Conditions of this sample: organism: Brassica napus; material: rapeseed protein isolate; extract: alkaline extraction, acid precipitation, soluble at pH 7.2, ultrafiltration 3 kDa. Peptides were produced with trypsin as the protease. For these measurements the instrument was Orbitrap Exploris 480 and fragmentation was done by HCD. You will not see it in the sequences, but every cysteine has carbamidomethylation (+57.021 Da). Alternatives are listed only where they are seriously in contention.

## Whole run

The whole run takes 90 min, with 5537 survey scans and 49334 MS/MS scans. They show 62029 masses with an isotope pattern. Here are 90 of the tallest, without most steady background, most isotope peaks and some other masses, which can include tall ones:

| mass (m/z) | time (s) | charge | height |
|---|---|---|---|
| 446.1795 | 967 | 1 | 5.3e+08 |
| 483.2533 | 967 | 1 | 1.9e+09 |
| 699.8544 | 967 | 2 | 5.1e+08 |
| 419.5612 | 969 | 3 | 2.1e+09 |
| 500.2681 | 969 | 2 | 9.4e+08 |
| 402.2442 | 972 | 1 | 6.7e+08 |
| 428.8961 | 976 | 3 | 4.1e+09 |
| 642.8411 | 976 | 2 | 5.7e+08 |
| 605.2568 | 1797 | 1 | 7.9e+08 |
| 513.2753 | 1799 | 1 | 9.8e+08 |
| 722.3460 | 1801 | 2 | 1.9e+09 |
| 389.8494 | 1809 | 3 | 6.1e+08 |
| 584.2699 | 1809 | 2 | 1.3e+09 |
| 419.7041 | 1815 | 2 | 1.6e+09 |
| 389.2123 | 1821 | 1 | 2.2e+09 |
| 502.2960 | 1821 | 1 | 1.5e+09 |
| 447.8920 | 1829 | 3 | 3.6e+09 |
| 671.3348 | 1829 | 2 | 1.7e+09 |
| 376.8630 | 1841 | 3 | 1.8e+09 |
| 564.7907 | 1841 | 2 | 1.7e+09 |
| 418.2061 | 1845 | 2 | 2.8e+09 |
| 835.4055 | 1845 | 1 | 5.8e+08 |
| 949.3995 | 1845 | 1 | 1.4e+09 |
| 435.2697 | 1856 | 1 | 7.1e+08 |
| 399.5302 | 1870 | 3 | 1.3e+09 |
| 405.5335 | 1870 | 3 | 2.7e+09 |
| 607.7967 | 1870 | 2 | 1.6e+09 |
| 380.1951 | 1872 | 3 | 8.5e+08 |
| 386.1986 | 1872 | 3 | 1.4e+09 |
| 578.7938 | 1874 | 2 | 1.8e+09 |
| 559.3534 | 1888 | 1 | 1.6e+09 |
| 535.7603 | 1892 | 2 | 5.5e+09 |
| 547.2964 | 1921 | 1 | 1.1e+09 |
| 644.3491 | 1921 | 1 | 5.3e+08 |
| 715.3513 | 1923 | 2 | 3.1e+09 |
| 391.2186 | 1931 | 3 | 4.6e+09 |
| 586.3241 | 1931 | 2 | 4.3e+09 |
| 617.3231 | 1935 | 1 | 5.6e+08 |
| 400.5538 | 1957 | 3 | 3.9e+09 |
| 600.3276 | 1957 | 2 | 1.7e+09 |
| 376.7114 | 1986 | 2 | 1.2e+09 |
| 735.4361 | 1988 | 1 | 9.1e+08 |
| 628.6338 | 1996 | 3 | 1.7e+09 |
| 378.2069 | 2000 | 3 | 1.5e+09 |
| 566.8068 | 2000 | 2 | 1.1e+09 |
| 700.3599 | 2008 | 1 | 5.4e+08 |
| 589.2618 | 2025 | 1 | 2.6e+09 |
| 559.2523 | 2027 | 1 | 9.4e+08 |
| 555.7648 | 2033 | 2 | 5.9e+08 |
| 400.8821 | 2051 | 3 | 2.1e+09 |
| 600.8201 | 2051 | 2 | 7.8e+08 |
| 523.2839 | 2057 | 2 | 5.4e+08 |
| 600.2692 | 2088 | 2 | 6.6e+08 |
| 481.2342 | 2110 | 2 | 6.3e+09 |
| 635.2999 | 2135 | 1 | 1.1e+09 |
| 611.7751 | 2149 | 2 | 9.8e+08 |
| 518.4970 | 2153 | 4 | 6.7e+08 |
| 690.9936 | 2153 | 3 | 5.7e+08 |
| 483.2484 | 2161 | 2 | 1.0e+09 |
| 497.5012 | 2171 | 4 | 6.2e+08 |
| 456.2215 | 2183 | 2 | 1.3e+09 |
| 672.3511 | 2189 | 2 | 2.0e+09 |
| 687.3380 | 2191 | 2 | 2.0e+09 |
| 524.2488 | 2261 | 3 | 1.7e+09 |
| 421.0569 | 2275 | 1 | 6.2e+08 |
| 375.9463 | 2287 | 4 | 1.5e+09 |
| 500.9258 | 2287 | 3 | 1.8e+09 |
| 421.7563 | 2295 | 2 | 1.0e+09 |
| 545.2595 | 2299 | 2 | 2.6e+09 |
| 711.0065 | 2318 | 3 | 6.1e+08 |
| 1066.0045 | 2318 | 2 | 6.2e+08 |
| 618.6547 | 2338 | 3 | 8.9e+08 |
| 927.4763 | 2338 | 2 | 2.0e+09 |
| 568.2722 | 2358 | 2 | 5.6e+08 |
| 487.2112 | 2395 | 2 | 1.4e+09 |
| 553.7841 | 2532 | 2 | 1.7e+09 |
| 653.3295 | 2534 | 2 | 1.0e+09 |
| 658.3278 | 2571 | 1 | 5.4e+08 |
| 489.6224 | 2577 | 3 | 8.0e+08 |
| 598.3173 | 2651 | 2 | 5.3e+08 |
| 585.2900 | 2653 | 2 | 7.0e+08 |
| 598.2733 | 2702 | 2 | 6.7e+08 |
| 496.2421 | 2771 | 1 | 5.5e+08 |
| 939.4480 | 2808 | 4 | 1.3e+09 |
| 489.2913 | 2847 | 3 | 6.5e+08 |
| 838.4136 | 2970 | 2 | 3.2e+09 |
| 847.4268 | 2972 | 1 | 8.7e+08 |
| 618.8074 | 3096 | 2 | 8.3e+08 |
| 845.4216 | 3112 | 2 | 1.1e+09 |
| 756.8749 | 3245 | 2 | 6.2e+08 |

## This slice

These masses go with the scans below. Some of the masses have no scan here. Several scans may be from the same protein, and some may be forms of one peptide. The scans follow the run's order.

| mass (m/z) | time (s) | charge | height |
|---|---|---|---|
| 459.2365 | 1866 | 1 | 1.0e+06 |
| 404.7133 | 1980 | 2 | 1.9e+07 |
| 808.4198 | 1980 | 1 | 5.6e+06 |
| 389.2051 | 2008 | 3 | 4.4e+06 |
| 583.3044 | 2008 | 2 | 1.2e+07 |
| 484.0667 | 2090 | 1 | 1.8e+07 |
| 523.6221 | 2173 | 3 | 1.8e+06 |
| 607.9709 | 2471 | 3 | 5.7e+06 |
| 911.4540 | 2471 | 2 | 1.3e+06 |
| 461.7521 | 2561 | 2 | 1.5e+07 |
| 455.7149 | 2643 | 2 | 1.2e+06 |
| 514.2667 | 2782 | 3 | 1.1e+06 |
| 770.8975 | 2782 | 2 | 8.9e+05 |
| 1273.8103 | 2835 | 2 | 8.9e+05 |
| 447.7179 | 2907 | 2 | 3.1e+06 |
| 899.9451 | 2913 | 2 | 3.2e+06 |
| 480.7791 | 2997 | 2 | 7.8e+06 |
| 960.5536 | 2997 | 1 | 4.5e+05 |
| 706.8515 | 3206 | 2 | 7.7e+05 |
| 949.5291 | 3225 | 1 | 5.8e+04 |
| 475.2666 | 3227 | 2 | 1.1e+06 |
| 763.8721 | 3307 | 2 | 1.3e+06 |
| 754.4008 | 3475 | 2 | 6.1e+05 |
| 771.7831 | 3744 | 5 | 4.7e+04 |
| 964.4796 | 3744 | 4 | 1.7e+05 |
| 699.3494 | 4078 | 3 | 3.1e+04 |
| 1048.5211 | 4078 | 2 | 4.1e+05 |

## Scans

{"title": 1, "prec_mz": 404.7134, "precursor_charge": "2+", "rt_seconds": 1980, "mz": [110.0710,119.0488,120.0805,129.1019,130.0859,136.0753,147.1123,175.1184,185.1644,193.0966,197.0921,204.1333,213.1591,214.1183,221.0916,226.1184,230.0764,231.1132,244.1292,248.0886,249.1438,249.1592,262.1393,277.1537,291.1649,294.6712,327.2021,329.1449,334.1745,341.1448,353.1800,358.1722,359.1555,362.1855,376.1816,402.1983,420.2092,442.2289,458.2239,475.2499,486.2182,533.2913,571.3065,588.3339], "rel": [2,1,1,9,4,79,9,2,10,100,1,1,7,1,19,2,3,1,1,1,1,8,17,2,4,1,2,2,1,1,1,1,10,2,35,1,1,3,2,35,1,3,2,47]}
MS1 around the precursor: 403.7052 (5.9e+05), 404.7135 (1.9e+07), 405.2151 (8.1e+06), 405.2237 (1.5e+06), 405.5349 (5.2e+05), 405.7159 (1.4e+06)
Annotation:
y1 +K 147.1123
y2 +D 262.1393
y3 +N 376.1816
y4 +V 475.2499
y5 +L 588.3339
y5^2+ 294.6712
b2 +GY 221.0916
b3 +L 334.1745
y1-H2O 129.1019
y1-NH3 130.0859
y2-H2O 244.1292
y3-H2O 358.1722
y3-NH3 359.1555
y4-NH3 458.2239
y5-NH3 571.3065
a2 193.0966
LV-CO internal 185.1644
LV internal 213.1591
VN internal 214.1183
ND internal 230.0764
YL-CO internal 249.1592
YL internal 277.1537
LVN internal 327.2021
VND internal 329.1449
LVND internal 442.2289
immonium Y 136.0753
Leading candidate: GYLVNDK
P(correct): 0.85
From: hypothetical protein (DARMORV10_A03P41700.1, A0A816W4B4)

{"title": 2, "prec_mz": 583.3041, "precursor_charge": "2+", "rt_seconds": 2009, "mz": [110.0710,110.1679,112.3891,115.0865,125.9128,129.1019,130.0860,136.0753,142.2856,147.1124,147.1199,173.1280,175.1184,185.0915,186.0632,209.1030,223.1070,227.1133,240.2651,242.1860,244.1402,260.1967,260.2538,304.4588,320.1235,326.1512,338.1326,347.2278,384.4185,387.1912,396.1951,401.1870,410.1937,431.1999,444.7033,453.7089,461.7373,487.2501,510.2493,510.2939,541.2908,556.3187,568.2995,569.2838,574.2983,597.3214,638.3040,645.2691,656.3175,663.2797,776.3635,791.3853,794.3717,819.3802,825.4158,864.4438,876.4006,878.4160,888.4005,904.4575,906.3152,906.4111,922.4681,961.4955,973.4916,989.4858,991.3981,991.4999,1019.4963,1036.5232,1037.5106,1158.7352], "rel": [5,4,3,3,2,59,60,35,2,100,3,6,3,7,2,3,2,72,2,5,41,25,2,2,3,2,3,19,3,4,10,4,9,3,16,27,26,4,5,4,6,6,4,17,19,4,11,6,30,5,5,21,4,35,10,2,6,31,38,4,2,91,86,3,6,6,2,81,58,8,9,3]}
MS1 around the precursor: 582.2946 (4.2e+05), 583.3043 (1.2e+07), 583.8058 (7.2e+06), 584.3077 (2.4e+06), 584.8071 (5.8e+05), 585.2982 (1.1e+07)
Annotation:
y1 +K 147.1124
y2 +L 260.1967
y3 +S 347.2278
y4 +Y 510.2939
y5 +S 597.3214
y7 +PM 825.4158
y8 +P 922.4681
y8^2+ 461.7373
b2 +SR 244.1402
b5 +PPM 569.2838
b6 +S 656.3175
b7 +Y 819.3802
b7^2+ 410.1937
b8 +S 906.4111
b8^2+ 453.7089
b9 +L 1019.4963
b9^2+ 510.2493
y1-H2O 129.1019
y1-NH3 130.0860
y2-H2O 242.1860
y8-H2O 904.4575
b2-NH3 227.1133
b6-H2O 638.3040
b7-H2O^2+ 401.1870
b8-H2O 888.4005
b8-H2O^2+ 444.7033
a5 541.2908
a7 791.3853
a8 878.4160
a9 991.4999
precursor-H2O^2+ 574.2983
SYS-H2O internal 320.1235
PPM internal 326.1512
SYS internal 338.1326
PPMSYS internal 663.2797
immonium Y 136.0753
Leading candidate: SRPPMSYSLK
P(correct): 0.99
From: hypothetical protein (DARMORV10_A03P41700.1, A0A816W4B4)

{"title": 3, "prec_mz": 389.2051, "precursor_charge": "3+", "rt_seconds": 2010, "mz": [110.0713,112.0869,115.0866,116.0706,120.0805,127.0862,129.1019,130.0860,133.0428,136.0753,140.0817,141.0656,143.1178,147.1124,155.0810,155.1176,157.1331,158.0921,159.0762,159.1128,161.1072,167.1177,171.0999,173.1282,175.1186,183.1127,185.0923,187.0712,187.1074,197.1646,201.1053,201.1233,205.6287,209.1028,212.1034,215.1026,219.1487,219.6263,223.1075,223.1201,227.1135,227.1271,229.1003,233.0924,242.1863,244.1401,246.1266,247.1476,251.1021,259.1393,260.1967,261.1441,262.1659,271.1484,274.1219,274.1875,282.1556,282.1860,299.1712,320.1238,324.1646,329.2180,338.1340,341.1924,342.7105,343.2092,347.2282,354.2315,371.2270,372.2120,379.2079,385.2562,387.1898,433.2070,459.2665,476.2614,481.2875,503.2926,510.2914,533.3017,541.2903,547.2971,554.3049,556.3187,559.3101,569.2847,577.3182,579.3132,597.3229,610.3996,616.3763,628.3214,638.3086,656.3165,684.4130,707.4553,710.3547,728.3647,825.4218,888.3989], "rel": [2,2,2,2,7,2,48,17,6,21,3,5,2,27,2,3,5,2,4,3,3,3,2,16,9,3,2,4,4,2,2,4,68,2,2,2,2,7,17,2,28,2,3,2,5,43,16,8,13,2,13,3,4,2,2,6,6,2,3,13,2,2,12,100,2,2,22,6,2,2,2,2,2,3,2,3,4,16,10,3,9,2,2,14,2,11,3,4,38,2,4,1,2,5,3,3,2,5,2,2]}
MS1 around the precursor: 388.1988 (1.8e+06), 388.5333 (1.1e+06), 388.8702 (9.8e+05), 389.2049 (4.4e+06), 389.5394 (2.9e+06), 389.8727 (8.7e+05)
Same neutral mass as scan 2, in a different charge state and at about the same time. Shared peaks include that scan's b5, b6, y1, y2, y3, y4, y5 and y7.
Annotation:
y1 +K 147.1124
y2 +L 260.1967
y3 +S 347.2282
y4 +Y 510.2914
y5 +S 597.3229
y6 +M 728.3647
y7 +P 825.4218
b2 +SR 244.1401
b3 +P 341.1924
b3^2+ 171.0999
b4^2+ +P 219.6263
b5 +M 569.2847
b6 +S 656.3165
y1-H2O 129.1019
y1-NH3 130.0860
y2-H2O 242.1863
y3-H2O 329.2180
y5-H2O 579.3132
y6-H2O 710.3547
b2-NH3 227.1135
b3-NH3 324.1646
b6-H2O 638.3086
b8-H2O 888.3989
a5 541.2903
a6 628.3214
SL-CO internal 173.1282
SL-H2O internal 183.1127
PM-CO internal 201.1053
SL internal 201.1233
SY-CO internal 223.1075
PM internal 229.1003
SY-H2O internal 233.0924
SY internal 251.1021
SYS-H2O internal 320.1238
SYS internal 338.1340
immonium R-NH3 112.0869
immonium Y 136.0753
Leading candidate: SRPPMSYSLK
P(correct): 0.99
From: hypothetical protein (DARMORV10_A03P41700.1, A0A816W4B4)

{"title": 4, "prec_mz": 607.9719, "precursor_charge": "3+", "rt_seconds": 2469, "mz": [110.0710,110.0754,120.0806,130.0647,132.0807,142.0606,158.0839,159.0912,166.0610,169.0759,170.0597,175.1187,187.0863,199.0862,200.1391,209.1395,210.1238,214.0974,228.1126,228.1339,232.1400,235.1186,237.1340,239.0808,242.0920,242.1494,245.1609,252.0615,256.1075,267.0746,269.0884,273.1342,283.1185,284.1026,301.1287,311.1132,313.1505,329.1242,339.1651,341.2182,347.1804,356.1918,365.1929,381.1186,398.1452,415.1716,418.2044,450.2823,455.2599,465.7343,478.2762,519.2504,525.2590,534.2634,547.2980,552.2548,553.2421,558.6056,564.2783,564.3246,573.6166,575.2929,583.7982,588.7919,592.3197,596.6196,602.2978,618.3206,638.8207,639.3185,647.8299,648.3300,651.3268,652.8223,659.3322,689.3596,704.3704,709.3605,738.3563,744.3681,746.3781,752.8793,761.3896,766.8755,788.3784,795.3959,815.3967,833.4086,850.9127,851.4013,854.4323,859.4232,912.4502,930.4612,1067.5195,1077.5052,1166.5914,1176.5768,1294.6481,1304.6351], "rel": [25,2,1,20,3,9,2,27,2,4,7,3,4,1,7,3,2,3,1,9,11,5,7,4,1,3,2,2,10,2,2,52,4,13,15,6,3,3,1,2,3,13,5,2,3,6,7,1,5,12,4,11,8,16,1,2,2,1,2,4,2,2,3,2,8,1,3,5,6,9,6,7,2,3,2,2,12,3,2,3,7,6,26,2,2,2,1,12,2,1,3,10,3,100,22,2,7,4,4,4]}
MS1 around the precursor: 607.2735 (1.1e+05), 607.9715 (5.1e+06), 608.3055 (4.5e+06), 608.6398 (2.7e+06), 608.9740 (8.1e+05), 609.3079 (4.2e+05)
Annotation:
y1 +R 175.1187
y2 +G 232.1400
y4 +GE 418.2044
y5 +T 519.2504
y6 +V 618.3206
y7 +A 689.3596
y8 +G 746.3781
y9 +S 833.4086
y10 +P 930.4612
y10^2+ 465.7343
y11 +H 1067.5195
y11^2+ 534.2634
y12 +V 1166.5914
y12^2+ 583.7982
y13 +Q 1294.6481
y13^2+ 647.8299
y14^2+ +I 704.3704
y15^2+ +N 761.3896
y16^2+ +W 854.4323
b2 +NW 301.1287
b3 +N 415.1716
y9-H2O 815.3967
y10-H2O 912.4502
y11-H2O^2+ 525.2590
y13-H2O^2+ 638.8207
y13-NH3^2+ 639.3185
y15-NH3^2+ 752.8793
b2-H2O 283.1185
b2-NH3 284.1026
b3-NH3 398.1452
b6-NH3 738.3563
a2 273.1342
precursor-NH3^3+ 602.2978
NI-CO internal 200.1391
VH-CO internal 209.1395
NI internal 228.1339
HP internal 235.1186
VH internal 237.1340
IQ internal 242.1494
PSGA internal 313.1505
IQV internal 341.2182
NIQ internal 356.1918
QVH internal 365.1929
NIQV internal 455.2599
IQVH internal 478.2762
immonium H 110.0710
immonium W 159.0912
y13^2+ iso1 648.3300
Leading candidate: NWNIQVHPSGAVTGEGR
P(correct): 0.99
From: hypothetical protein (DARMORV10_A03P41700.1, A0A816W4B4)

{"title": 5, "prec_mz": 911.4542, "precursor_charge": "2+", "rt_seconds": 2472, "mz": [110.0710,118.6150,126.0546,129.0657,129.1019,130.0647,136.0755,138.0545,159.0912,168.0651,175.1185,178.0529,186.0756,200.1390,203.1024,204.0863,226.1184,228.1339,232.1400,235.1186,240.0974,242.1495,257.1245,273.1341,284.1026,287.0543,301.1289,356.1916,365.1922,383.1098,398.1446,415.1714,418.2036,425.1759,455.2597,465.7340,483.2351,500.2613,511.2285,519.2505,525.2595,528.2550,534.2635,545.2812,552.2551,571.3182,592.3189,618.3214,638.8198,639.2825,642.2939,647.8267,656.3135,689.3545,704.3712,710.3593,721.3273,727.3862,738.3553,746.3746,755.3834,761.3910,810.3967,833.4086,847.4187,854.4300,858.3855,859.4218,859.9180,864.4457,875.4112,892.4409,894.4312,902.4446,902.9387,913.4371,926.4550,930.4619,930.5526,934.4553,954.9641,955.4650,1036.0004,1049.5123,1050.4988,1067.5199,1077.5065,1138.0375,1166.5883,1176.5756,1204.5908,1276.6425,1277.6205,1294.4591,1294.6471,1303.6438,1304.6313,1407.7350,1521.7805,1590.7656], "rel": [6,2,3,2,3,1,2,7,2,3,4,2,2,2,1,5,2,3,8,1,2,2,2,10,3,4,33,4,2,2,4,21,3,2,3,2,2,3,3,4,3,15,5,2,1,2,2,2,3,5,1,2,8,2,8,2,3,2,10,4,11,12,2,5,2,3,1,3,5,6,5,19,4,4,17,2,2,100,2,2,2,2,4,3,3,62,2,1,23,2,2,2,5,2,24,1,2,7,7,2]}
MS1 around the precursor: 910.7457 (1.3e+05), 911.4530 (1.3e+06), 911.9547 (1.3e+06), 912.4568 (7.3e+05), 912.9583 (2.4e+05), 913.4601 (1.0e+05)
The same neutral mass as scan 4, at another charge and at about the same time. Shared peaks include scan 4's y11, y11^2+, y12, y13, y13^2+, y14^2+, y15^2+ and y16^2+.
Annotation:
y1 +R 175.1185
y2 +G 232.1400
y4 +GE 418.2036
y5 +T 519.2505
y6 +V 618.3214
y7 +A 689.3545
y8 +G 746.3746
y9 +S 833.4086
y10 +P 930.4619
y10^2+ 465.7340
y11 +H 1067.5199
y11^2+ 534.2635
y12 +V 1166.5883
y13 +Q 1294.6471
y13^2+ 647.8267
y14 +I 1407.7350
y14^2+ 704.3712
y15 +N 1521.7805
y15^2+ 761.3910
y16^2+ +W 854.4300
b2 +NW 301.1289
b3 +N 415.1714
b4 +I 528.2550
b5 +Q 656.3135
b6 +V 755.3834
b7 +H 892.4409
b11 1204.5908
b12 +V 1303.6438
b15 +TGE 1590.7656
y10-NH3 913.4371
y11-H2O 1049.5123
y11-NH3 1050.4988
y11-H2O^2+ 525.2595
y13-H2O 1276.6425
y13-NH3 1277.6205
y13-H2O^2+ 638.8198
b2-NH3 284.1026
b3-NH3 398.1446
b4-NH3 511.2285
b5-NH3 639.2825
b6-NH3 738.3553
b7-NH3 875.4112
a2 273.1341
a4 500.2613
a6 727.3862
a7 864.4457
precursor-H2O^2+ 902.4446
precursor-NH3^2+ 902.9387
GA internal 129.0657
NI-CO internal 200.1390
NI internal 228.1339
HP internal 235.1186
IQ internal 242.1495
NIQ internal 356.1916
QVH internal 365.1922
NIQV internal 455.2597
immonium H 110.0710
immonium W 159.0912
Leading candidate: NWNIQVHPSGAVTGEGR
P(correct): 0.99
From: hypothetical protein (DARMORV10_A03P41700.1, A0A816W4B4)

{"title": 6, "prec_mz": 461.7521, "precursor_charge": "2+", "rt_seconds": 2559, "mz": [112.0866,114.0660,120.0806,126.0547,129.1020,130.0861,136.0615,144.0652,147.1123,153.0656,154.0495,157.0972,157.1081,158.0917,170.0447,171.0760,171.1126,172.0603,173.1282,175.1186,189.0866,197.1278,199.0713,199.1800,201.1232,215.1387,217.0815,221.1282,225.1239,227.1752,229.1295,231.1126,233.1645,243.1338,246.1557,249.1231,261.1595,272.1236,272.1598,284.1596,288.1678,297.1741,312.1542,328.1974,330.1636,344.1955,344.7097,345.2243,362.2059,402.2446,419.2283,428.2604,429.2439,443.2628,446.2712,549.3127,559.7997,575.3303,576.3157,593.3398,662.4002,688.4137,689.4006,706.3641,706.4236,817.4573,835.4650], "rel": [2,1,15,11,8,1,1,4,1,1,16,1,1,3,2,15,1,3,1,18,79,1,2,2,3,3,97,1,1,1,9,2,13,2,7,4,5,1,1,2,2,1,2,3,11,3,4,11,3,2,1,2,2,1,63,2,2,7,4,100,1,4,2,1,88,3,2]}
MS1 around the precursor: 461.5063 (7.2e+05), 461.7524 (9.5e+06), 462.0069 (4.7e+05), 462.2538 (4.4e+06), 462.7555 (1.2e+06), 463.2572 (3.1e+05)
Annotation:
y1 +R 175.1186
y2 +A 246.1557
y3 +V 345.2243
y4 +T 446.2712
y5 +F 593.3398
y5^2+ 297.1741
y6 +L 706.4236
y7 +E 835.4650
b2 +SE 217.0815
b3 +L 330.1636
y1-H2O 157.1081
y1-NH3 158.0917
y2-NH3 229.1295
y3-NH3 328.1974
y4-H2O 428.2604
y4-NH3 429.2439
y5-H2O 575.3303
y5-NH3 576.3157
y5-H2O^2+ 288.1678
y6-H2O 688.4137
y6-NH3 689.4006
y6-H2O^2+ 344.7097
y7-H2O 817.4573
b2-H2O 199.0713
b3-H2O 312.1542
a2 189.0866
VA internal 171.1126
TV-CO internal 173.1282
TV internal 201.1232
EL-CO internal 215.1387
FT-CO internal 221.1282
EL-H2O internal 225.1239
FT-H2O internal 231.1126
LF-CO internal 233.1645
EL internal 243.1338
FT internal 249.1231
LF internal 261.1595
TVA internal 272.1598
LFT-H2O internal 344.1955
LFT internal 362.2059
FTVA internal 419.2283
immonium R-NH3 112.0866
immonium F 120.0806
Leading candidate: SELFTVAR
P(correct): 0.99
From: hypothetical protein (DARMORV10_A03P41700.1, A0A816W4B4)

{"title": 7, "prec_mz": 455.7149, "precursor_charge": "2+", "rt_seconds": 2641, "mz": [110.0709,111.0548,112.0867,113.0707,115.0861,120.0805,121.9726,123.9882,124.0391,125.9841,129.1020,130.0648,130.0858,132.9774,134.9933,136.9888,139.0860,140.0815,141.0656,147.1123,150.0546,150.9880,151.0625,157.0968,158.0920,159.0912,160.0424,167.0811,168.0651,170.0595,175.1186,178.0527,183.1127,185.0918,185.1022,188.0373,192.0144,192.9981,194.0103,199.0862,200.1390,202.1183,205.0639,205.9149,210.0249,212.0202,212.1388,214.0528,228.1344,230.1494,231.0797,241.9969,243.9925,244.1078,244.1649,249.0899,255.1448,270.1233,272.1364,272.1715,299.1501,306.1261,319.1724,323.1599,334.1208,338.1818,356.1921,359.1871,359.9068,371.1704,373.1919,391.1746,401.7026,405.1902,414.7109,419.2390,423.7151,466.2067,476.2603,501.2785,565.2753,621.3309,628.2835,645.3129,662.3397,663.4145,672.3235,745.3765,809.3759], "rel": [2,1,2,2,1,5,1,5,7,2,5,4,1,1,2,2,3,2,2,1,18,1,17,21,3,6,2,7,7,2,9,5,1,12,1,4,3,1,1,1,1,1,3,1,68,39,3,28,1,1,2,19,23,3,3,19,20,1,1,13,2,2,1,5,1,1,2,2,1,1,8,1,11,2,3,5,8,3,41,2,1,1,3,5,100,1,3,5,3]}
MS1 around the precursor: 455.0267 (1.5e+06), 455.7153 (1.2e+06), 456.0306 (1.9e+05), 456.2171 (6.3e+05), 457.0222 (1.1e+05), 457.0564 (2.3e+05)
Annotation:
y1 +R 175.1186
y2 +P 272.1715
y3 +F 419.2390
y4 +G 476.2603
y5 +W 662.3397
y6 +M[Oxidation] 809.3759
y6^2+ 405.1902
b2 +TM[Oxidation] 249.0899
y1-NH3 158.0920
y2-NH3 255.1448
y5-NH3 645.3129
y5-NH3^2+ 323.1599
y6-CH4SO 745.3765
y6-CH4SO^2+ 373.1919
b2-CH4SO 185.0918
b2-H2O 231.0797
b3-CH4SO 371.1704
precursor-CH4SO^2+ 423.7151
WGF internal 391.1746
immonium R-NH3 112.0867
immonium F 120.0805
immonium W 159.0912
Leading candidate: TM[Oxidation]WGFPR
P(correct): 0.99
From: hypothetical protein (DARMORV10_A03P41700.1, A0A816W4B4)

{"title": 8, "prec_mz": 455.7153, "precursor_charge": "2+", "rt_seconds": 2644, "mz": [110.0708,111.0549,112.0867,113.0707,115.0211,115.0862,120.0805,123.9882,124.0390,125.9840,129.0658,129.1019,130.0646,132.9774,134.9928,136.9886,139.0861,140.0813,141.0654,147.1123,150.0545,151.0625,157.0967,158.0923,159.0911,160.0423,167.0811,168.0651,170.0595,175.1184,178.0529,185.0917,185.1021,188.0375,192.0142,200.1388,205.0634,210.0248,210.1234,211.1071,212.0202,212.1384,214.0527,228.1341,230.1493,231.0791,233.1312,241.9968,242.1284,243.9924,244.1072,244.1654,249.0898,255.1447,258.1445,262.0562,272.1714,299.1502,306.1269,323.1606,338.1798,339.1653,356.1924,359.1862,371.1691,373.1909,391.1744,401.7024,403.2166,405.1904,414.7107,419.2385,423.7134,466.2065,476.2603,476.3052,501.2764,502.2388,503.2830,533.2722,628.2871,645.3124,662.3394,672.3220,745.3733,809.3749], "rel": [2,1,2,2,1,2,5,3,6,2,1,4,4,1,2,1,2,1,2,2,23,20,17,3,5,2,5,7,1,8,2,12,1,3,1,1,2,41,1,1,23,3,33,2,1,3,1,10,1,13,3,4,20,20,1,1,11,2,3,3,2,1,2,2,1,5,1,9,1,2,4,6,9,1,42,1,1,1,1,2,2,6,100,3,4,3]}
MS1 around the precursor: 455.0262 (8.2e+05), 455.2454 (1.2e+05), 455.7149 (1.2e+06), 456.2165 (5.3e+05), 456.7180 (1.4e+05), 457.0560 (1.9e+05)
The same precursor as scan 7 and at about the same time. The peaks in common include scan 7's b2, y1, y2, y3, y4, y5, y6 and y6^2+.
Annotation:
y1 +R 175.1184
y2 +P 272.1714
y3 +F 419.2385
y4 +G 476.2603
y5 +W 662.3394
y6 +M[Oxidation] 809.3749
y6^2+ 405.1904
b2 +TM[Oxidation] 249.0898
y1-NH3 158.0923
y2-NH3 255.1447
y5-NH3 645.3124
y5-NH3^2+ 323.1606
y6-CH4SO 745.3733
y6-CH4SO^2+ 373.1909
b2-CH4SO 185.0917
b2-H2O 231.0791
b3-CH4SO 371.1691
precursor-CH4SO^2+ 423.7134
WG internal 244.1072
WGF internal 391.1744
immonium R-NH3 112.0867
immonium F 120.0805
immonium W 159.0911
Leading candidate: TM[Oxidation]WGFPR
P(correct): 0.99
From: hypothetical protein (DARMORV10_A03P41700.1, A0A816W4B4)

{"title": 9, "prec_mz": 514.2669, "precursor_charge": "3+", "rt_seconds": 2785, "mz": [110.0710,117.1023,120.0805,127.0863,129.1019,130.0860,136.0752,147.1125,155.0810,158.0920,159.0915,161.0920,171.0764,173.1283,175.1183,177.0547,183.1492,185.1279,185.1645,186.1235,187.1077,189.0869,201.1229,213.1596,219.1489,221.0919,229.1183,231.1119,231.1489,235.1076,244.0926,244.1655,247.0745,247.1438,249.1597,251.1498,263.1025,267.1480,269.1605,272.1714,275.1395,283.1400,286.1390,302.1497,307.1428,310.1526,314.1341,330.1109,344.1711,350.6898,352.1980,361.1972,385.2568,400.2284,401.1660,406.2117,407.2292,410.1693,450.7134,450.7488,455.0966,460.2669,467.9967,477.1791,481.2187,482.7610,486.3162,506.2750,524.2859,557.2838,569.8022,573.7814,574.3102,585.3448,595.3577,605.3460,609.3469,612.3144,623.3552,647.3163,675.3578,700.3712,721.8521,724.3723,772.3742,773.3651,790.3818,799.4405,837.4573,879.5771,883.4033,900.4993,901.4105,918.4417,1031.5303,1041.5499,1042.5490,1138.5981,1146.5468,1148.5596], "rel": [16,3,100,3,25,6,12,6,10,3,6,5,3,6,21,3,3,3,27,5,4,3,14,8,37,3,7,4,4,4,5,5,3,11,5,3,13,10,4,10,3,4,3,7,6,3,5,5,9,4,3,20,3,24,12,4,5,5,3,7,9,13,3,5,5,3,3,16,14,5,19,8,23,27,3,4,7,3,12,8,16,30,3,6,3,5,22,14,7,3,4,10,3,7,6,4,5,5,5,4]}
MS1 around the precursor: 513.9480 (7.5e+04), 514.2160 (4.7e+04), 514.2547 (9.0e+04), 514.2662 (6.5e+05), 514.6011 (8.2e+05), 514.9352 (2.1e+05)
Annotation:
y1 +R 175.1183
y2 +W 361.1972
y3 +V 460.2669
y4 +N 574.3102
y5 +T 675.3578
y6 +D 790.3818
y7 +Q 918.4417
b4 524.2859
b5 +V 623.3552
y1-NH3 158.0920
y2-NH3 344.1711
y4-NH3 557.2838
y6-H2O 772.3742
y6-NH3 773.3651
y7-NH3 901.4105
y7-H2O^2+ 450.7134
b3-NH3 406.2117
b4-H2O 506.2750
b5-H2O 605.3460
a5 595.3577
immonium F 120.0805
immonium W 159.0915
Leading candidate: KFFTVQDTNVWR
P(correct): 0.99
From: hypothetical protein (DARMORV10_A03P41700.1, A0A816W4B4)
Apparently also in the isolation window: VFFDMTVDGKPAGR (3+, m/z 513.92): b2 247.1438, y4 400.2284, y6 585.3448, y7 700.3712, y8 799.4405, y10 1031.5303

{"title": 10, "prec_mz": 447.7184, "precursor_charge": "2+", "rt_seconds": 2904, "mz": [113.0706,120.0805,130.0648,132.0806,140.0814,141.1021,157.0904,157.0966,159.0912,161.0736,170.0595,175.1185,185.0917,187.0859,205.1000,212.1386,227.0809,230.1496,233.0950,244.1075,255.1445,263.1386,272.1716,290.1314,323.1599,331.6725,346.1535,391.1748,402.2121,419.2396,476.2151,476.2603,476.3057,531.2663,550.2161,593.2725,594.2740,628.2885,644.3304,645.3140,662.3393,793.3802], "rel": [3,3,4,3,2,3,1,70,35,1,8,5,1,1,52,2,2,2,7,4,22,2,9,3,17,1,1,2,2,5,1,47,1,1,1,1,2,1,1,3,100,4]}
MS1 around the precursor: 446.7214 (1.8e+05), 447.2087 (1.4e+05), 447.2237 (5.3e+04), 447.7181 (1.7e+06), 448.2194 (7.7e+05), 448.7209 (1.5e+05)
Compared with scan 7, the neutral mass is about 15.99 Da lighter. The peaks in common include scan 7's y1, y2, y3, y4 and y5. Moved by the same mass: that scan's b2 to 233.0950, y6 to 793.3802.
Annotation:
y1 +R 175.1185
y2 +P 272.1716
y3 +F 419.2396
y4 +G 476.2603
y5 +W 662.3393
y5^2+ 331.6725
y6 +M 793.3802
b2 +TM 233.0950
y2-NH3 255.1445
y3-NH3 402.2121
y5-NH3 645.3140
y5-NH3^2+ 323.1599
a2 205.1000
a3 391.1748
WG internal 244.1075
immonium F 120.0805
immonium W 159.0912
Leading candidate: TMWGFPR
P(correct): 0.99
From: hypothetical protein (DARMORV10_A03P41700.1, A0A816W4B4)

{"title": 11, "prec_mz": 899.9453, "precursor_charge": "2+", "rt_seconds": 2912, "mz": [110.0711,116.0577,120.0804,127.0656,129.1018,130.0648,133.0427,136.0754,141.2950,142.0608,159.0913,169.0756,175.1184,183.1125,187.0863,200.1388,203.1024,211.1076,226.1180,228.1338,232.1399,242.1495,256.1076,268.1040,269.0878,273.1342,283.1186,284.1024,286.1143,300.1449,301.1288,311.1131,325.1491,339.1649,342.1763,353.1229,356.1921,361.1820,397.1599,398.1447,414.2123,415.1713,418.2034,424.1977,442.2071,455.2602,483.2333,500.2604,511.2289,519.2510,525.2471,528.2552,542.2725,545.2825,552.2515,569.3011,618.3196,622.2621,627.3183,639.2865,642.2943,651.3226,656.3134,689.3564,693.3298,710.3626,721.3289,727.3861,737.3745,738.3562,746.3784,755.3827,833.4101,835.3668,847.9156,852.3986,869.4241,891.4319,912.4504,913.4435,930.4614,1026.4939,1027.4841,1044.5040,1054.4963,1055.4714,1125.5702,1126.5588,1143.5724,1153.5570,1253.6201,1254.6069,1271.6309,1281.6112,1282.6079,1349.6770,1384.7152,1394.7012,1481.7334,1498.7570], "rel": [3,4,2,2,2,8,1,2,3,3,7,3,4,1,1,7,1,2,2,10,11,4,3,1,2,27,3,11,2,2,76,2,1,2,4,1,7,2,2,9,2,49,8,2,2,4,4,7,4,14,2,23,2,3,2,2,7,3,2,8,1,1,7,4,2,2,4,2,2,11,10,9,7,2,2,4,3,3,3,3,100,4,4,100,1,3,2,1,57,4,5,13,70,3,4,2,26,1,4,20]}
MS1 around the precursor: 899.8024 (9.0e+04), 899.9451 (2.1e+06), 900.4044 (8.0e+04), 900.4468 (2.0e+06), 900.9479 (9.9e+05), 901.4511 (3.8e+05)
Annotation:
y1 +R 175.1184
y2 +G 232.1399
y3 +E 361.1820
y4 +G 418.2034
y5 +T 519.2510
y6 +V 618.3196
y7 +A 689.3564
y8 +G 746.3784
y9 +S 833.4101
y10 +P 930.4614
y11 +N 1044.5040
y12 +V 1143.5724
y13 +Q 1271.6309
y14 +I 1384.7152
y15 +N 1498.7570
b2 +NW 301.1288
b3 +N 415.1713
b4 +I 528.2552
b5 +Q 656.3134
b6 +V 755.3827
b7 +N 869.4241
y10-H2O 912.4504
y10-NH3 913.4435
y11-H2O 1026.4939
y11-NH3 1027.4841
y12-H2O 1125.5702
y13-H2O 1253.6201
y13-NH3 1254.6069
y13-H2O^2+ 627.3183
y15-NH3 1481.7334
b2-H2O 283.1186
b2-NH3 284.1024
b3-H2O 397.1599
b3-NH3 398.1447
b4-NH3 511.2289
b5-NH3 639.2865
b6-H2O 737.3745
b6-NH3 738.3562
b7-NH3 852.3986
a2 273.1342
a4 500.2604
a6 727.3861
precursor-NH3^2+ 891.4319
NI-CO internal 200.1388
NI internal 228.1338
IQ internal 242.1495
QVN internal 342.1763
NIQ internal 356.1921
WNI internal 414.2123
NIQV internal 455.2602
WNIQ internal 542.2725
immonium W 159.0913
Leading candidate: NWNIQVNPSGAVTGEGR
P(correct): 0.99
From: a variant or close relative of hypothetical protein (DARMORV10_A03P41700.1, A0A816W4B4)

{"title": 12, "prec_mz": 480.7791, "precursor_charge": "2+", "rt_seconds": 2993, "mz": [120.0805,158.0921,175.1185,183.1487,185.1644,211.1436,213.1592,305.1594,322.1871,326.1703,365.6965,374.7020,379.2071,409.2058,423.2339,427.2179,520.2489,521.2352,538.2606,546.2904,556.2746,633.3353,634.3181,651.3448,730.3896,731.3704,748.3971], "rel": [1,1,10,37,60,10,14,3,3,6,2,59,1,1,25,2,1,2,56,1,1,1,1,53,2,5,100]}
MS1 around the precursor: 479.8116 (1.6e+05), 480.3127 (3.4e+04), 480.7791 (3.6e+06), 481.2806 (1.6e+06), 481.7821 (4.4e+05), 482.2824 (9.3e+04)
Annotation:
y1 +R 175.1185
y2 +F 322.1871
y3 +T 423.2339
y4 +D 538.2606
y5 +L 651.3448
y6 +P 748.3971
y6^2+ 374.7020
b2 +VL 213.1592
y1-NH3 158.0921
y2-NH3 305.1594
y4-H2O 520.2489
y4-NH3 521.2352
y5-H2O 633.3353
y5-NH3 634.3181
y6-H2O 730.3896
y6-NH3 731.3704
y6-H2O^2+ 365.6965
a2 185.1644
LP-CO internal 183.1487
LP internal 211.1436
PLD internal 326.1703
PLDT internal 427.2179
immonium F 120.0805
Leading candidate: VLPLDTFR
P(correct): 0.99
From: hypothetical protein (DARMORV10_A03P41700.1, A0A816W4B4)

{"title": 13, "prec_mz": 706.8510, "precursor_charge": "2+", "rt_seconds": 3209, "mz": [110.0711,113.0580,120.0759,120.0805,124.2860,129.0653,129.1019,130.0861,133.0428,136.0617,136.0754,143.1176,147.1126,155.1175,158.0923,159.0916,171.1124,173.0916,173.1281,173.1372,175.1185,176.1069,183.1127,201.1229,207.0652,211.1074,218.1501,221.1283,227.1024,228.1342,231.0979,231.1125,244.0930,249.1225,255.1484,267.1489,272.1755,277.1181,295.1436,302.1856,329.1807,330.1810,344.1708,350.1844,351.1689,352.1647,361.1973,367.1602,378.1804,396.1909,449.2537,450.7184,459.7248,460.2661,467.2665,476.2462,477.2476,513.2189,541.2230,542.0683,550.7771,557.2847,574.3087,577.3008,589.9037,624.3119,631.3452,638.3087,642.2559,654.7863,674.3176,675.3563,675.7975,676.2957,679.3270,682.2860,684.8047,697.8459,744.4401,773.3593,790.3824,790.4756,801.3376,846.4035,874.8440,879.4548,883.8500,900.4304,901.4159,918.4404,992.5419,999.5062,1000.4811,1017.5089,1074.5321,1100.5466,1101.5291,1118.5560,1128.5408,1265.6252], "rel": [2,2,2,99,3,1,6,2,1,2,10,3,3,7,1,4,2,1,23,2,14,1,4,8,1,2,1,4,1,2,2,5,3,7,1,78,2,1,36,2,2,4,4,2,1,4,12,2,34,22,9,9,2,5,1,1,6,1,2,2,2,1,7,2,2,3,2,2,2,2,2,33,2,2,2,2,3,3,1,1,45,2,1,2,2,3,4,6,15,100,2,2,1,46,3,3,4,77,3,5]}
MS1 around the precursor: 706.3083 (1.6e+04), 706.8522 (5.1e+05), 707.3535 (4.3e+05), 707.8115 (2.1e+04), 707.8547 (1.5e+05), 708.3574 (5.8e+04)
Relative to scan 9, this peptide measures about 128.09 Da lighter. The peaks in common include that scan's y1, y2, y3, y4, y5, y6 and y7. Shifted by that mass: that scan's b4 to 396.1909 (b3 here).
Annotation:
y1 +R 175.1185
y2 +W 361.1973
y3 +V 460.2661
y4 +N 574.3087
y5 +T 675.3563
y6 +D 790.3824
y7 +Q 918.4404
y7^2+ 459.7248
y8 +V 1017.5089
y9 +T 1118.5560
y10 +F 1265.6252
b2 +FF 295.1436
b3 +T 396.1909
y1-NH3 158.0923
y2-NH3 344.1708
y4-NH3 557.2847
y6-NH3 773.3593
y7-H2O 900.4304
y7-NH3 901.4159
y7-H2O^2+ 450.7184
y8-H2O 999.5062
y8-NH3 1000.4811
y9-H2O 1100.5466
y9-NH3 1101.5291
y9-H2O^2+ 550.7771
y10-H2O^2+ 624.3119
b3-H2O 378.1804
b4-H2O 477.2476
a2 267.1489
precursor-H2O^2+ 697.8459
TV-CO internal 173.1281
TV-H2O internal 183.1127
TV internal 201.1229
FT-CO internal 221.1283
VQ internal 228.1342
FT-H2O internal 231.1125
QD internal 244.0930
FT internal 249.1225
TVQ internal 329.1807
FTVQ internal 476.2462
immonium F 120.0805
immonium W 159.0916
Leading candidate: FFTVQDTNVWR
P(correct): 0.99
From: hypothetical protein (DARMORV10_A03P41700.1, A0A816W4B4)

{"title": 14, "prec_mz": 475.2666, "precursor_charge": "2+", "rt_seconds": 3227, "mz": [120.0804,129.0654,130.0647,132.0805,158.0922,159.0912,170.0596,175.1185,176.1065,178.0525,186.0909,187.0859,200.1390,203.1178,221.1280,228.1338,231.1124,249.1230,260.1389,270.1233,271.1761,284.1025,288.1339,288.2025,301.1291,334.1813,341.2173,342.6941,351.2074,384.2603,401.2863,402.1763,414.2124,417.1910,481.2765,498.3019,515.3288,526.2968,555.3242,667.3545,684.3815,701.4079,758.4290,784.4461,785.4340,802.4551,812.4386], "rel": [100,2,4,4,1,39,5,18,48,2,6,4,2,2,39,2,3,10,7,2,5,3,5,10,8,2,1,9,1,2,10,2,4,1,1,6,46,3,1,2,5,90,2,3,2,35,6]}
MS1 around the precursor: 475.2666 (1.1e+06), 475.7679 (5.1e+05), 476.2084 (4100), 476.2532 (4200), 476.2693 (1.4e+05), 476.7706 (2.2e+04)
Annotation:
y1 +R 175.1185
y2 +L 288.2025
y3 +I 401.2863
y4 +N 515.3288
y5 +W 701.4079
y5^2+ 351.2074
y6 +T 802.4551
b2 +FT 249.1230
y1-NH3 158.0922
y2-NH3 271.1761
y3-NH3 384.2603
y4-NH3 498.3019
y5-NH3 684.3815
y5-NH3^2+ 342.6941
y6-H2O 784.4461
y6-NH3 785.4340
b2-H2O 231.1124
b3-H2O 417.1910
a2 221.1280
NI-CO internal 200.1390
NI internal 228.1338
TW-CO internal 260.1389
TW-H2O internal 270.1233
TW internal 288.1339
WN internal 301.1291
NIL internal 341.2173
TWN internal 402.1763
WNI internal 414.2124
immonium F 120.0804
immonium W 159.0912
Leading candidate: FTWNILR
P(correct): 0.99
From: a variant or close relative of hypothetical protein (DARMORV10_A03P41700.1, A0A816W4B4)

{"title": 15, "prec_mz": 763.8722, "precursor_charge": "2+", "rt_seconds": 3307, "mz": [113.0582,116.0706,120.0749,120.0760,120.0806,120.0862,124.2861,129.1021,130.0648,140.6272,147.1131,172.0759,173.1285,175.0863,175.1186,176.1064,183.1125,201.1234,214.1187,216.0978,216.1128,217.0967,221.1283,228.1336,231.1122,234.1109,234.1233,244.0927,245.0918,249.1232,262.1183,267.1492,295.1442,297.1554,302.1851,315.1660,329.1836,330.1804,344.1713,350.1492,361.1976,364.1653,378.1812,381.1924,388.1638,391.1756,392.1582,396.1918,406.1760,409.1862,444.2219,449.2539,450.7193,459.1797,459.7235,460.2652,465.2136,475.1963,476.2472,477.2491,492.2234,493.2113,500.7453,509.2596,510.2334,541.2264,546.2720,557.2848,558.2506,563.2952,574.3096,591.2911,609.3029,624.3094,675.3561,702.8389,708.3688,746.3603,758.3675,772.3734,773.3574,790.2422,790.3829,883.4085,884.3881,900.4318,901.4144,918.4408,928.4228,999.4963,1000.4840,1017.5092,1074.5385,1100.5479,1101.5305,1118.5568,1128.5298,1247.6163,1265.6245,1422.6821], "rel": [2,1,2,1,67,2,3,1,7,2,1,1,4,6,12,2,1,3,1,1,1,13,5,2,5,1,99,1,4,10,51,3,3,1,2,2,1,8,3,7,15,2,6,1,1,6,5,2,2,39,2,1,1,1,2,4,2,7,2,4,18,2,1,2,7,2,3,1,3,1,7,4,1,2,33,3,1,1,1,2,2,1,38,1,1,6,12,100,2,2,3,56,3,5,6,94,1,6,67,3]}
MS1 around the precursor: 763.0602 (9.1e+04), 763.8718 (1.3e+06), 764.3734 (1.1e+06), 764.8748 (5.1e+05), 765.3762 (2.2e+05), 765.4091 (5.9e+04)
Against scan 13, this peptide measures about 114.04 Da heavier. Recurring here: that scan's y4, y5, y6, y7, y7^2+, y8, y9 and y10. Shifted by that mass: that scan's b2 to 409.1862 (b3 here), b3 to 510.2334 (b4 here).
Annotation:
y1 +R 175.1186
y2 +W 361.1976
y3 +V 460.2652
y4 +N 574.3096
y5 +T 675.3561
y6 +D 790.3829
y7 +Q 918.4408
y7^2+ 459.7235
y8 +V 1017.5092
y8^2+ 509.2596
y9 +T 1118.5568
y10 +F 1265.6245
b2 +NF 262.1183
b3 +F 409.1862
b4 +T 510.2334
b5 +V 609.3029
y2-NH3 344.1713
y4-NH3 557.2848
y6-H2O 772.3734
y6-NH3 773.3574
y7-H2O 900.4318
y7-NH3 901.4144
y7-H2O^2+ 450.7193
y8-H2O 999.4963
y8-NH3 1000.4840
y8-NH3^2+ 500.7453
y9-H2O 1100.5479
y9-NH3 1101.5305
y10-H2O 1247.6163
y10-H2O^2+ 624.3094
b2-NH3 245.0918
b3-H2O 391.1756
b3-NH3 392.1582
b4-H2O 492.2234
b4-NH3 493.2113
b5-H2O 591.2911
a2 234.1233
a3 381.1924
TV-CO internal 173.1285
TV-H2O internal 183.1125
TV internal 201.1234
NV internal 214.1187
TN internal 216.0978
FT-CO internal 221.1283
VQ internal 228.1336
FT-H2O internal 231.1122
QD internal 244.0927
FT internal 249.1232
FF-CO internal 267.1492
FF internal 295.1442
TNV-H2O internal 297.1554
TNV internal 315.1660
TVQ internal 329.1836
FFT-H2O internal 378.1812
FFT internal 396.1918
QDTN internal 459.1797
FTVQ internal 476.2472
immonium F 120.0806
Leading candidate: NFFTVQDTNVWR
P(correct): 0.99
From: a variant or close relative of hypothetical protein (DARMORV10_A03P41700.1, A0A816W4B4)

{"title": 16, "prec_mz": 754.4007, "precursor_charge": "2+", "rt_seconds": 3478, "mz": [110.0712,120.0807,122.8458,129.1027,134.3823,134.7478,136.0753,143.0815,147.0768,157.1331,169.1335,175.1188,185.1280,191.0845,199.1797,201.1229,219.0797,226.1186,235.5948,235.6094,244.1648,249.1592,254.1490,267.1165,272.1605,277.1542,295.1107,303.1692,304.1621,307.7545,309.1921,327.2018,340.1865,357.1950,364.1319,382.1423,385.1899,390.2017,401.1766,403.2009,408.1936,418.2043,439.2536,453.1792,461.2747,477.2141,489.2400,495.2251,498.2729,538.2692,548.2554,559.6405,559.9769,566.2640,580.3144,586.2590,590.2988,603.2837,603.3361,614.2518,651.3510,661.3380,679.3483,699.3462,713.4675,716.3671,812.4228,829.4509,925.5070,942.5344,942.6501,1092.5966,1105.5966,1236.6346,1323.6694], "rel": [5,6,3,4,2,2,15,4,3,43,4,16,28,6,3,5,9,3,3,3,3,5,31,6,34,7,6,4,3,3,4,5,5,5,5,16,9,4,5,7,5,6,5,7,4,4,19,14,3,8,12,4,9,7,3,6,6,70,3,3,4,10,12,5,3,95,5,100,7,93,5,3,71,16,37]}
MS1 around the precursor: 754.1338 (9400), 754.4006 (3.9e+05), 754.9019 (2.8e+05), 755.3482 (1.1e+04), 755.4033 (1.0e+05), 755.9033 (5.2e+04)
Annotation:
y1 +R 175.1188
y2 +E 304.1621
y3 +N 418.2043
y4 +A 489.2400
y5 +N 603.2837
y6 +L 716.3671
y7 +L 829.4509
y8 +L 942.5344
y9 +Y 1105.5966
y10 +M 1236.6346
y11 +S 1323.6694
b2 +AL 185.1280
b3 +S 272.1605
b4 +M 403.2009
b5 +Y 566.2640
b6 +L 679.3483
y3-NH3 401.1766
y5-NH3 586.2590
y6-NH3 699.3462
y7-NH3 812.4228
y8-NH3 925.5070
b3-H2O 254.1490
b4-H2O 385.1899
b5-H2O 548.2554
b6-H2O 661.3380
a2 157.1331
a3 244.1648
a5 538.2692
a6 651.3510
SM-CO internal 191.0845
LS internal 201.1229
SM internal 219.0797
YL-CO internal 249.1592
MY-CO internal 267.1165
YL internal 277.1542
MY internal 295.1107
SMY-H2O internal 364.1319
SMY internal 382.1423
MYL internal 408.1936
LSMY internal 495.2251
immonium Y 136.0753
Leading candidate: ALSMYLLLNANER
P(correct): 0.99
From: hypothetical protein (DARMORV10_A03P41700.1, A0A816W4B4)

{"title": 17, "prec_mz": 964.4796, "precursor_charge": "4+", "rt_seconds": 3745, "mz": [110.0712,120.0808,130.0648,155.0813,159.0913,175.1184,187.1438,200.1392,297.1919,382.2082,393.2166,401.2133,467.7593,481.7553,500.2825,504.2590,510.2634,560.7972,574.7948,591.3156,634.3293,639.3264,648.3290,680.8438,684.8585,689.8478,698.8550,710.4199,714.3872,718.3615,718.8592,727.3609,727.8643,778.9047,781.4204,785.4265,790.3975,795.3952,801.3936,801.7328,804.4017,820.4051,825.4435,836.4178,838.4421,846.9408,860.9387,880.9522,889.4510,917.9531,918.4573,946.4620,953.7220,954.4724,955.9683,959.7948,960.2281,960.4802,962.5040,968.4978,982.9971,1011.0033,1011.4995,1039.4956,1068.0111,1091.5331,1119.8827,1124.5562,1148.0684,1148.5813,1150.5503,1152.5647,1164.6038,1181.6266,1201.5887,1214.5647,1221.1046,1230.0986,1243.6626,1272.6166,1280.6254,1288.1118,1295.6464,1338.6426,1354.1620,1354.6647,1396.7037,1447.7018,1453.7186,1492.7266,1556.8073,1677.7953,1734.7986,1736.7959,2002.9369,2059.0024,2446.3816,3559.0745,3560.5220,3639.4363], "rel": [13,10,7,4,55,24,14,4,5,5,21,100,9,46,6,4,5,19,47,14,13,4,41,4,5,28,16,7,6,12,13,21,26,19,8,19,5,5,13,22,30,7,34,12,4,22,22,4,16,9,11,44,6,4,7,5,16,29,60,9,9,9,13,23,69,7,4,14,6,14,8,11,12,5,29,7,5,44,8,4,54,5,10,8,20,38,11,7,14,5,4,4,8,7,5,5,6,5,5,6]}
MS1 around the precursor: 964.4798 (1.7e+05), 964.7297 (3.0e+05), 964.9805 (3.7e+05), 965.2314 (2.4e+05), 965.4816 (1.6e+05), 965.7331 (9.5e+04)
Annotation:
y1 +R 175.1184
y3 +PE 401.2133
y6 +LRD 785.4265
y6^2+ 393.2166
y10 1181.6266
y10^2+ 591.3156
y12^2+ +FV 714.3872
y13 +E 1556.8073
y13^2+ 778.9047
y14^2+ +D 836.4178
y15^2+ +Y 917.9531
y16^2+ +G 946.4620
y17^2+ +W 1039.4956
y18^2+ +G 1068.0111
y19^2+ +L 1124.5562
y21^2+ +PG 1201.5887
y21^3+ 801.3936
y22^2+ +G 1230.0986
y22^3+ 820.4051
y23^2+ +T 1280.6254
y24^2+ +F 1354.1620
b4 500.2825
b6 +PI 710.4199
b7 +D 825.4435
b8 +H 962.5040
b8^2+ 481.7553
b9 +W 1148.5813
b9^2+ 574.7948
b10 +F 1295.6464
b10^2+ 648.3290
b11 +T 1396.7037
b11^2+ 698.8550
b12 +G 1453.7186
b12^2+ 727.3609
b14^2+ +PG 804.4017
b15^2+ +L 860.9387
b16^2+ +G 889.4510
b18^2+ +WG 1011.0033
b21^2+ +YDE 1214.5647
b22^2+ +F 1288.1118
y8-NH3 954.4724
y10-NH3 1164.6038
y22-H2O^2+ 1221.1046
b10-H2O^2+ 639.3264
b11-H2O^2+ 689.8478
b12-H2O^2+ 718.3615
b14-H2O^2+ 795.3952
a2 187.1438
precursor-NH3^4+ 960.2281
GP internal 155.0813
immonium H 110.0712
immonium F 120.0808
immonium W 159.0913
b12-H2O^2+ iso1 718.8592
b12^2+ iso1 727.8643
y21^3+ iso1 801.7328
y15^2+ iso1 918.4573
precursor-NH3^4+ iso1 960.4802
b18^2+ iso1 1011.4995
y24^2+ iso1 1354.6647
Leading candidate: TIERPIDHWFTGPGLGWGYDEFVPLADLRDPER
P(correct): 0.99
From: hypothetical protein (DARMORV10_A03P41700.1, A0A816W4B4)

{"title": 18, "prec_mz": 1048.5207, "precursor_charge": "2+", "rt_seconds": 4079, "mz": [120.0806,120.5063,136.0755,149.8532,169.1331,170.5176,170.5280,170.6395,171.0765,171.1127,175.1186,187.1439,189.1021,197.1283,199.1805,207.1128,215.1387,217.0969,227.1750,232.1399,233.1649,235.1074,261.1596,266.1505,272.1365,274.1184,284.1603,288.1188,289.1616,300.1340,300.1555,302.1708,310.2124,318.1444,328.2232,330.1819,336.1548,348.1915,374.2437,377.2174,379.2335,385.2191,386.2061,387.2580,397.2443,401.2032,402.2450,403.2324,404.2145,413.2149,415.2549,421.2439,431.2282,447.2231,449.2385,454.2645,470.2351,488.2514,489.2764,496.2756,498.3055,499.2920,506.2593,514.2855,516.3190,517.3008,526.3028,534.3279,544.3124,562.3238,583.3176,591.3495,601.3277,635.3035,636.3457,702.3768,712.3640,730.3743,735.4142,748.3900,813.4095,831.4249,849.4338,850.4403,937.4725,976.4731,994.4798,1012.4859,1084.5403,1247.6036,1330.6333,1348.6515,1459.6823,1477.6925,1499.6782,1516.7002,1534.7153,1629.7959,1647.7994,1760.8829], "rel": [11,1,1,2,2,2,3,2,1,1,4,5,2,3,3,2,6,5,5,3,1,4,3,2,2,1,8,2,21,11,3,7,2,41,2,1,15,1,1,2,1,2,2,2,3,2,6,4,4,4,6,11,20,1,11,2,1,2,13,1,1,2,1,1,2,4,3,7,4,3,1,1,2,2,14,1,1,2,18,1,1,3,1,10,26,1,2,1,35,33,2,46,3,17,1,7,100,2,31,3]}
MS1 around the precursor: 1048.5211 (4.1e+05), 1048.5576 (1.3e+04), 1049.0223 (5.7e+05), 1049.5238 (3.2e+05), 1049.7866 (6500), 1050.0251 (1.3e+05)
Annotation:
y1 +R 175.1186
y2 +G 232.1399
y3 +G 289.1616
y4 +I 402.2450
y5 +S 489.2764
y6 +F 636.3457
y7 +V 735.4142
y8 +D 850.4403
y9 +S 937.4725
y10 +F 1084.5403
y11 +Y 1247.6036
y12 +T 1348.6515
y13 +E 1477.6925
y14 +G 1534.7153
y15 +L 1647.7994
y16 +L 1760.8829
b2 +FS 235.1074
b3 +T 336.1548
b4 +L 449.2385
b5 +L 562.3238
b7 +GE 748.3900
b8 +T 849.4338
y3-NH3 272.1365
y4-NH3 385.2191
y12-H2O 1330.6333
y13-H2O 1459.6823
y14-H2O 1516.7002
y15-H2O 1629.7959
b2-H2O 217.0969
b3-H2O 318.1444
b4-H2O 431.2282
b5-H2O 544.3124
b6-H2O 601.3277
b7-H2O 730.3743
b8-H2O 831.4249
b9-H2O 994.4798
a2 207.1128
a4 421.2439
a5 534.3279
LG internal 171.1127
TL-CO internal 187.1439
TL-H2O internal 197.1283
LL-CO internal 199.1805
TL internal 215.1387
LL internal 227.1750
STL-H2O internal 284.1603
GET internal 288.1188
LGE internal 300.1555
STL internal 302.1708
TLL-H2O internal 310.2124
TLL internal 328.2232
FSI-H2O internal 330.1819
FSI internal 348.1915
LGET internal 401.2032
STLL internal 415.2549
immonium F 120.0806
immonium Y 136.0755
Leading candidate: FSTLLGETYFSDVFSIGGR
P(correct): 0.99
From: hypothetical protein (DARMORV10_A03P41700.1, A0A816W4B4)

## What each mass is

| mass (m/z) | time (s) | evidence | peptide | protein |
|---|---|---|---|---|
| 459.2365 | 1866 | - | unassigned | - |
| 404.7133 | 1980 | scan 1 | GYLVNDK | hypothetical protein (A0A816W4B4) |
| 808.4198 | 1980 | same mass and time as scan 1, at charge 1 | GYLVNDK | hypothetical protein (A0A816W4B4) |
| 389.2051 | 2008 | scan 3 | SRPPMSYSLK | hypothetical protein (A0A816W4B4) |
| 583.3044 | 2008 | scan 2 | SRPPMSYSLK | hypothetical protein (A0A816W4B4) |
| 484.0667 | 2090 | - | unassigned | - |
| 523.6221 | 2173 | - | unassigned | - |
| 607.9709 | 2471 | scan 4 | NWNIQVHPSGAVTGEGR | hypothetical protein (A0A816W4B4) |
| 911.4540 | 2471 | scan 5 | NWNIQVHPSGAVTGEGR | hypothetical protein (A0A816W4B4) |
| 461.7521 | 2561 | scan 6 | SELFTVAR | hypothetical protein (A0A816W4B4) |
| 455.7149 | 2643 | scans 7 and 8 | TM[Oxidation]WGFPR | hypothetical protein (A0A816W4B4) |
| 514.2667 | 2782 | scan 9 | KFFTVQDTNVWR | hypothetical protein (A0A816W4B4) |
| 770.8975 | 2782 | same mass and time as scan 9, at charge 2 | KFFTVQDTNVWR | hypothetical protein (A0A816W4B4) |
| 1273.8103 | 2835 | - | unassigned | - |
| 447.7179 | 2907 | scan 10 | TMWGFPR | hypothetical protein (A0A816W4B4) |
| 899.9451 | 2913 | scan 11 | NWNIQVNPSGAVTGEGR | a variant or close relative of hypothetical protein (A0A816W4B4) |
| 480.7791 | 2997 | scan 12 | VLPLDTFR | hypothetical protein (A0A816W4B4) |
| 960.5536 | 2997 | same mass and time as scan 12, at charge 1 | VLPLDTFR | hypothetical protein (A0A816W4B4) |
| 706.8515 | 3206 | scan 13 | FFTVQDTNVWR | hypothetical protein (A0A816W4B4) |
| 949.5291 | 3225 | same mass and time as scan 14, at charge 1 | FTWNILR | a variant or close relative of hypothetical protein (A0A816W4B4) |
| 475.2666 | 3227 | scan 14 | FTWNILR | a variant or close relative of hypothetical protein (A0A816W4B4) |
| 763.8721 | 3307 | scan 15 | NFFTVQDTNVWR | a variant or close relative of hypothetical protein (A0A816W4B4) |
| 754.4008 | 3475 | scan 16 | ALSMYLLLNANER | hypothetical protein (A0A816W4B4) |
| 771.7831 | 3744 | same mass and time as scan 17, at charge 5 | TIERPIDHWFTGPGLGWGYDEFVPLADLRDPER | hypothetical protein (A0A816W4B4) |
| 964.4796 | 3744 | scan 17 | TIERPIDHWFTGPGLGWGYDEFVPLADLRDPER | hypothetical protein (A0A816W4B4) |
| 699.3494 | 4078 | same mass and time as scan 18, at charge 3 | FSTLLGETYFSDVFSIGGR | hypothetical protein (A0A816W4B4) |
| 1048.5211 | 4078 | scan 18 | FSTLLGETYFSDVFSIGGR | hypothetical protein (A0A816W4B4) |

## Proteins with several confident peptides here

- Scans 1, 2, 3, 4, 5, 6, 7, 8, 9, 10, 11, 12, 13, 14, 15, 16, 17 and 18: 14 peptides of hypothetical protein (DARMORV10_A03P41700.1, A0A816W4B4) or of its close relatives.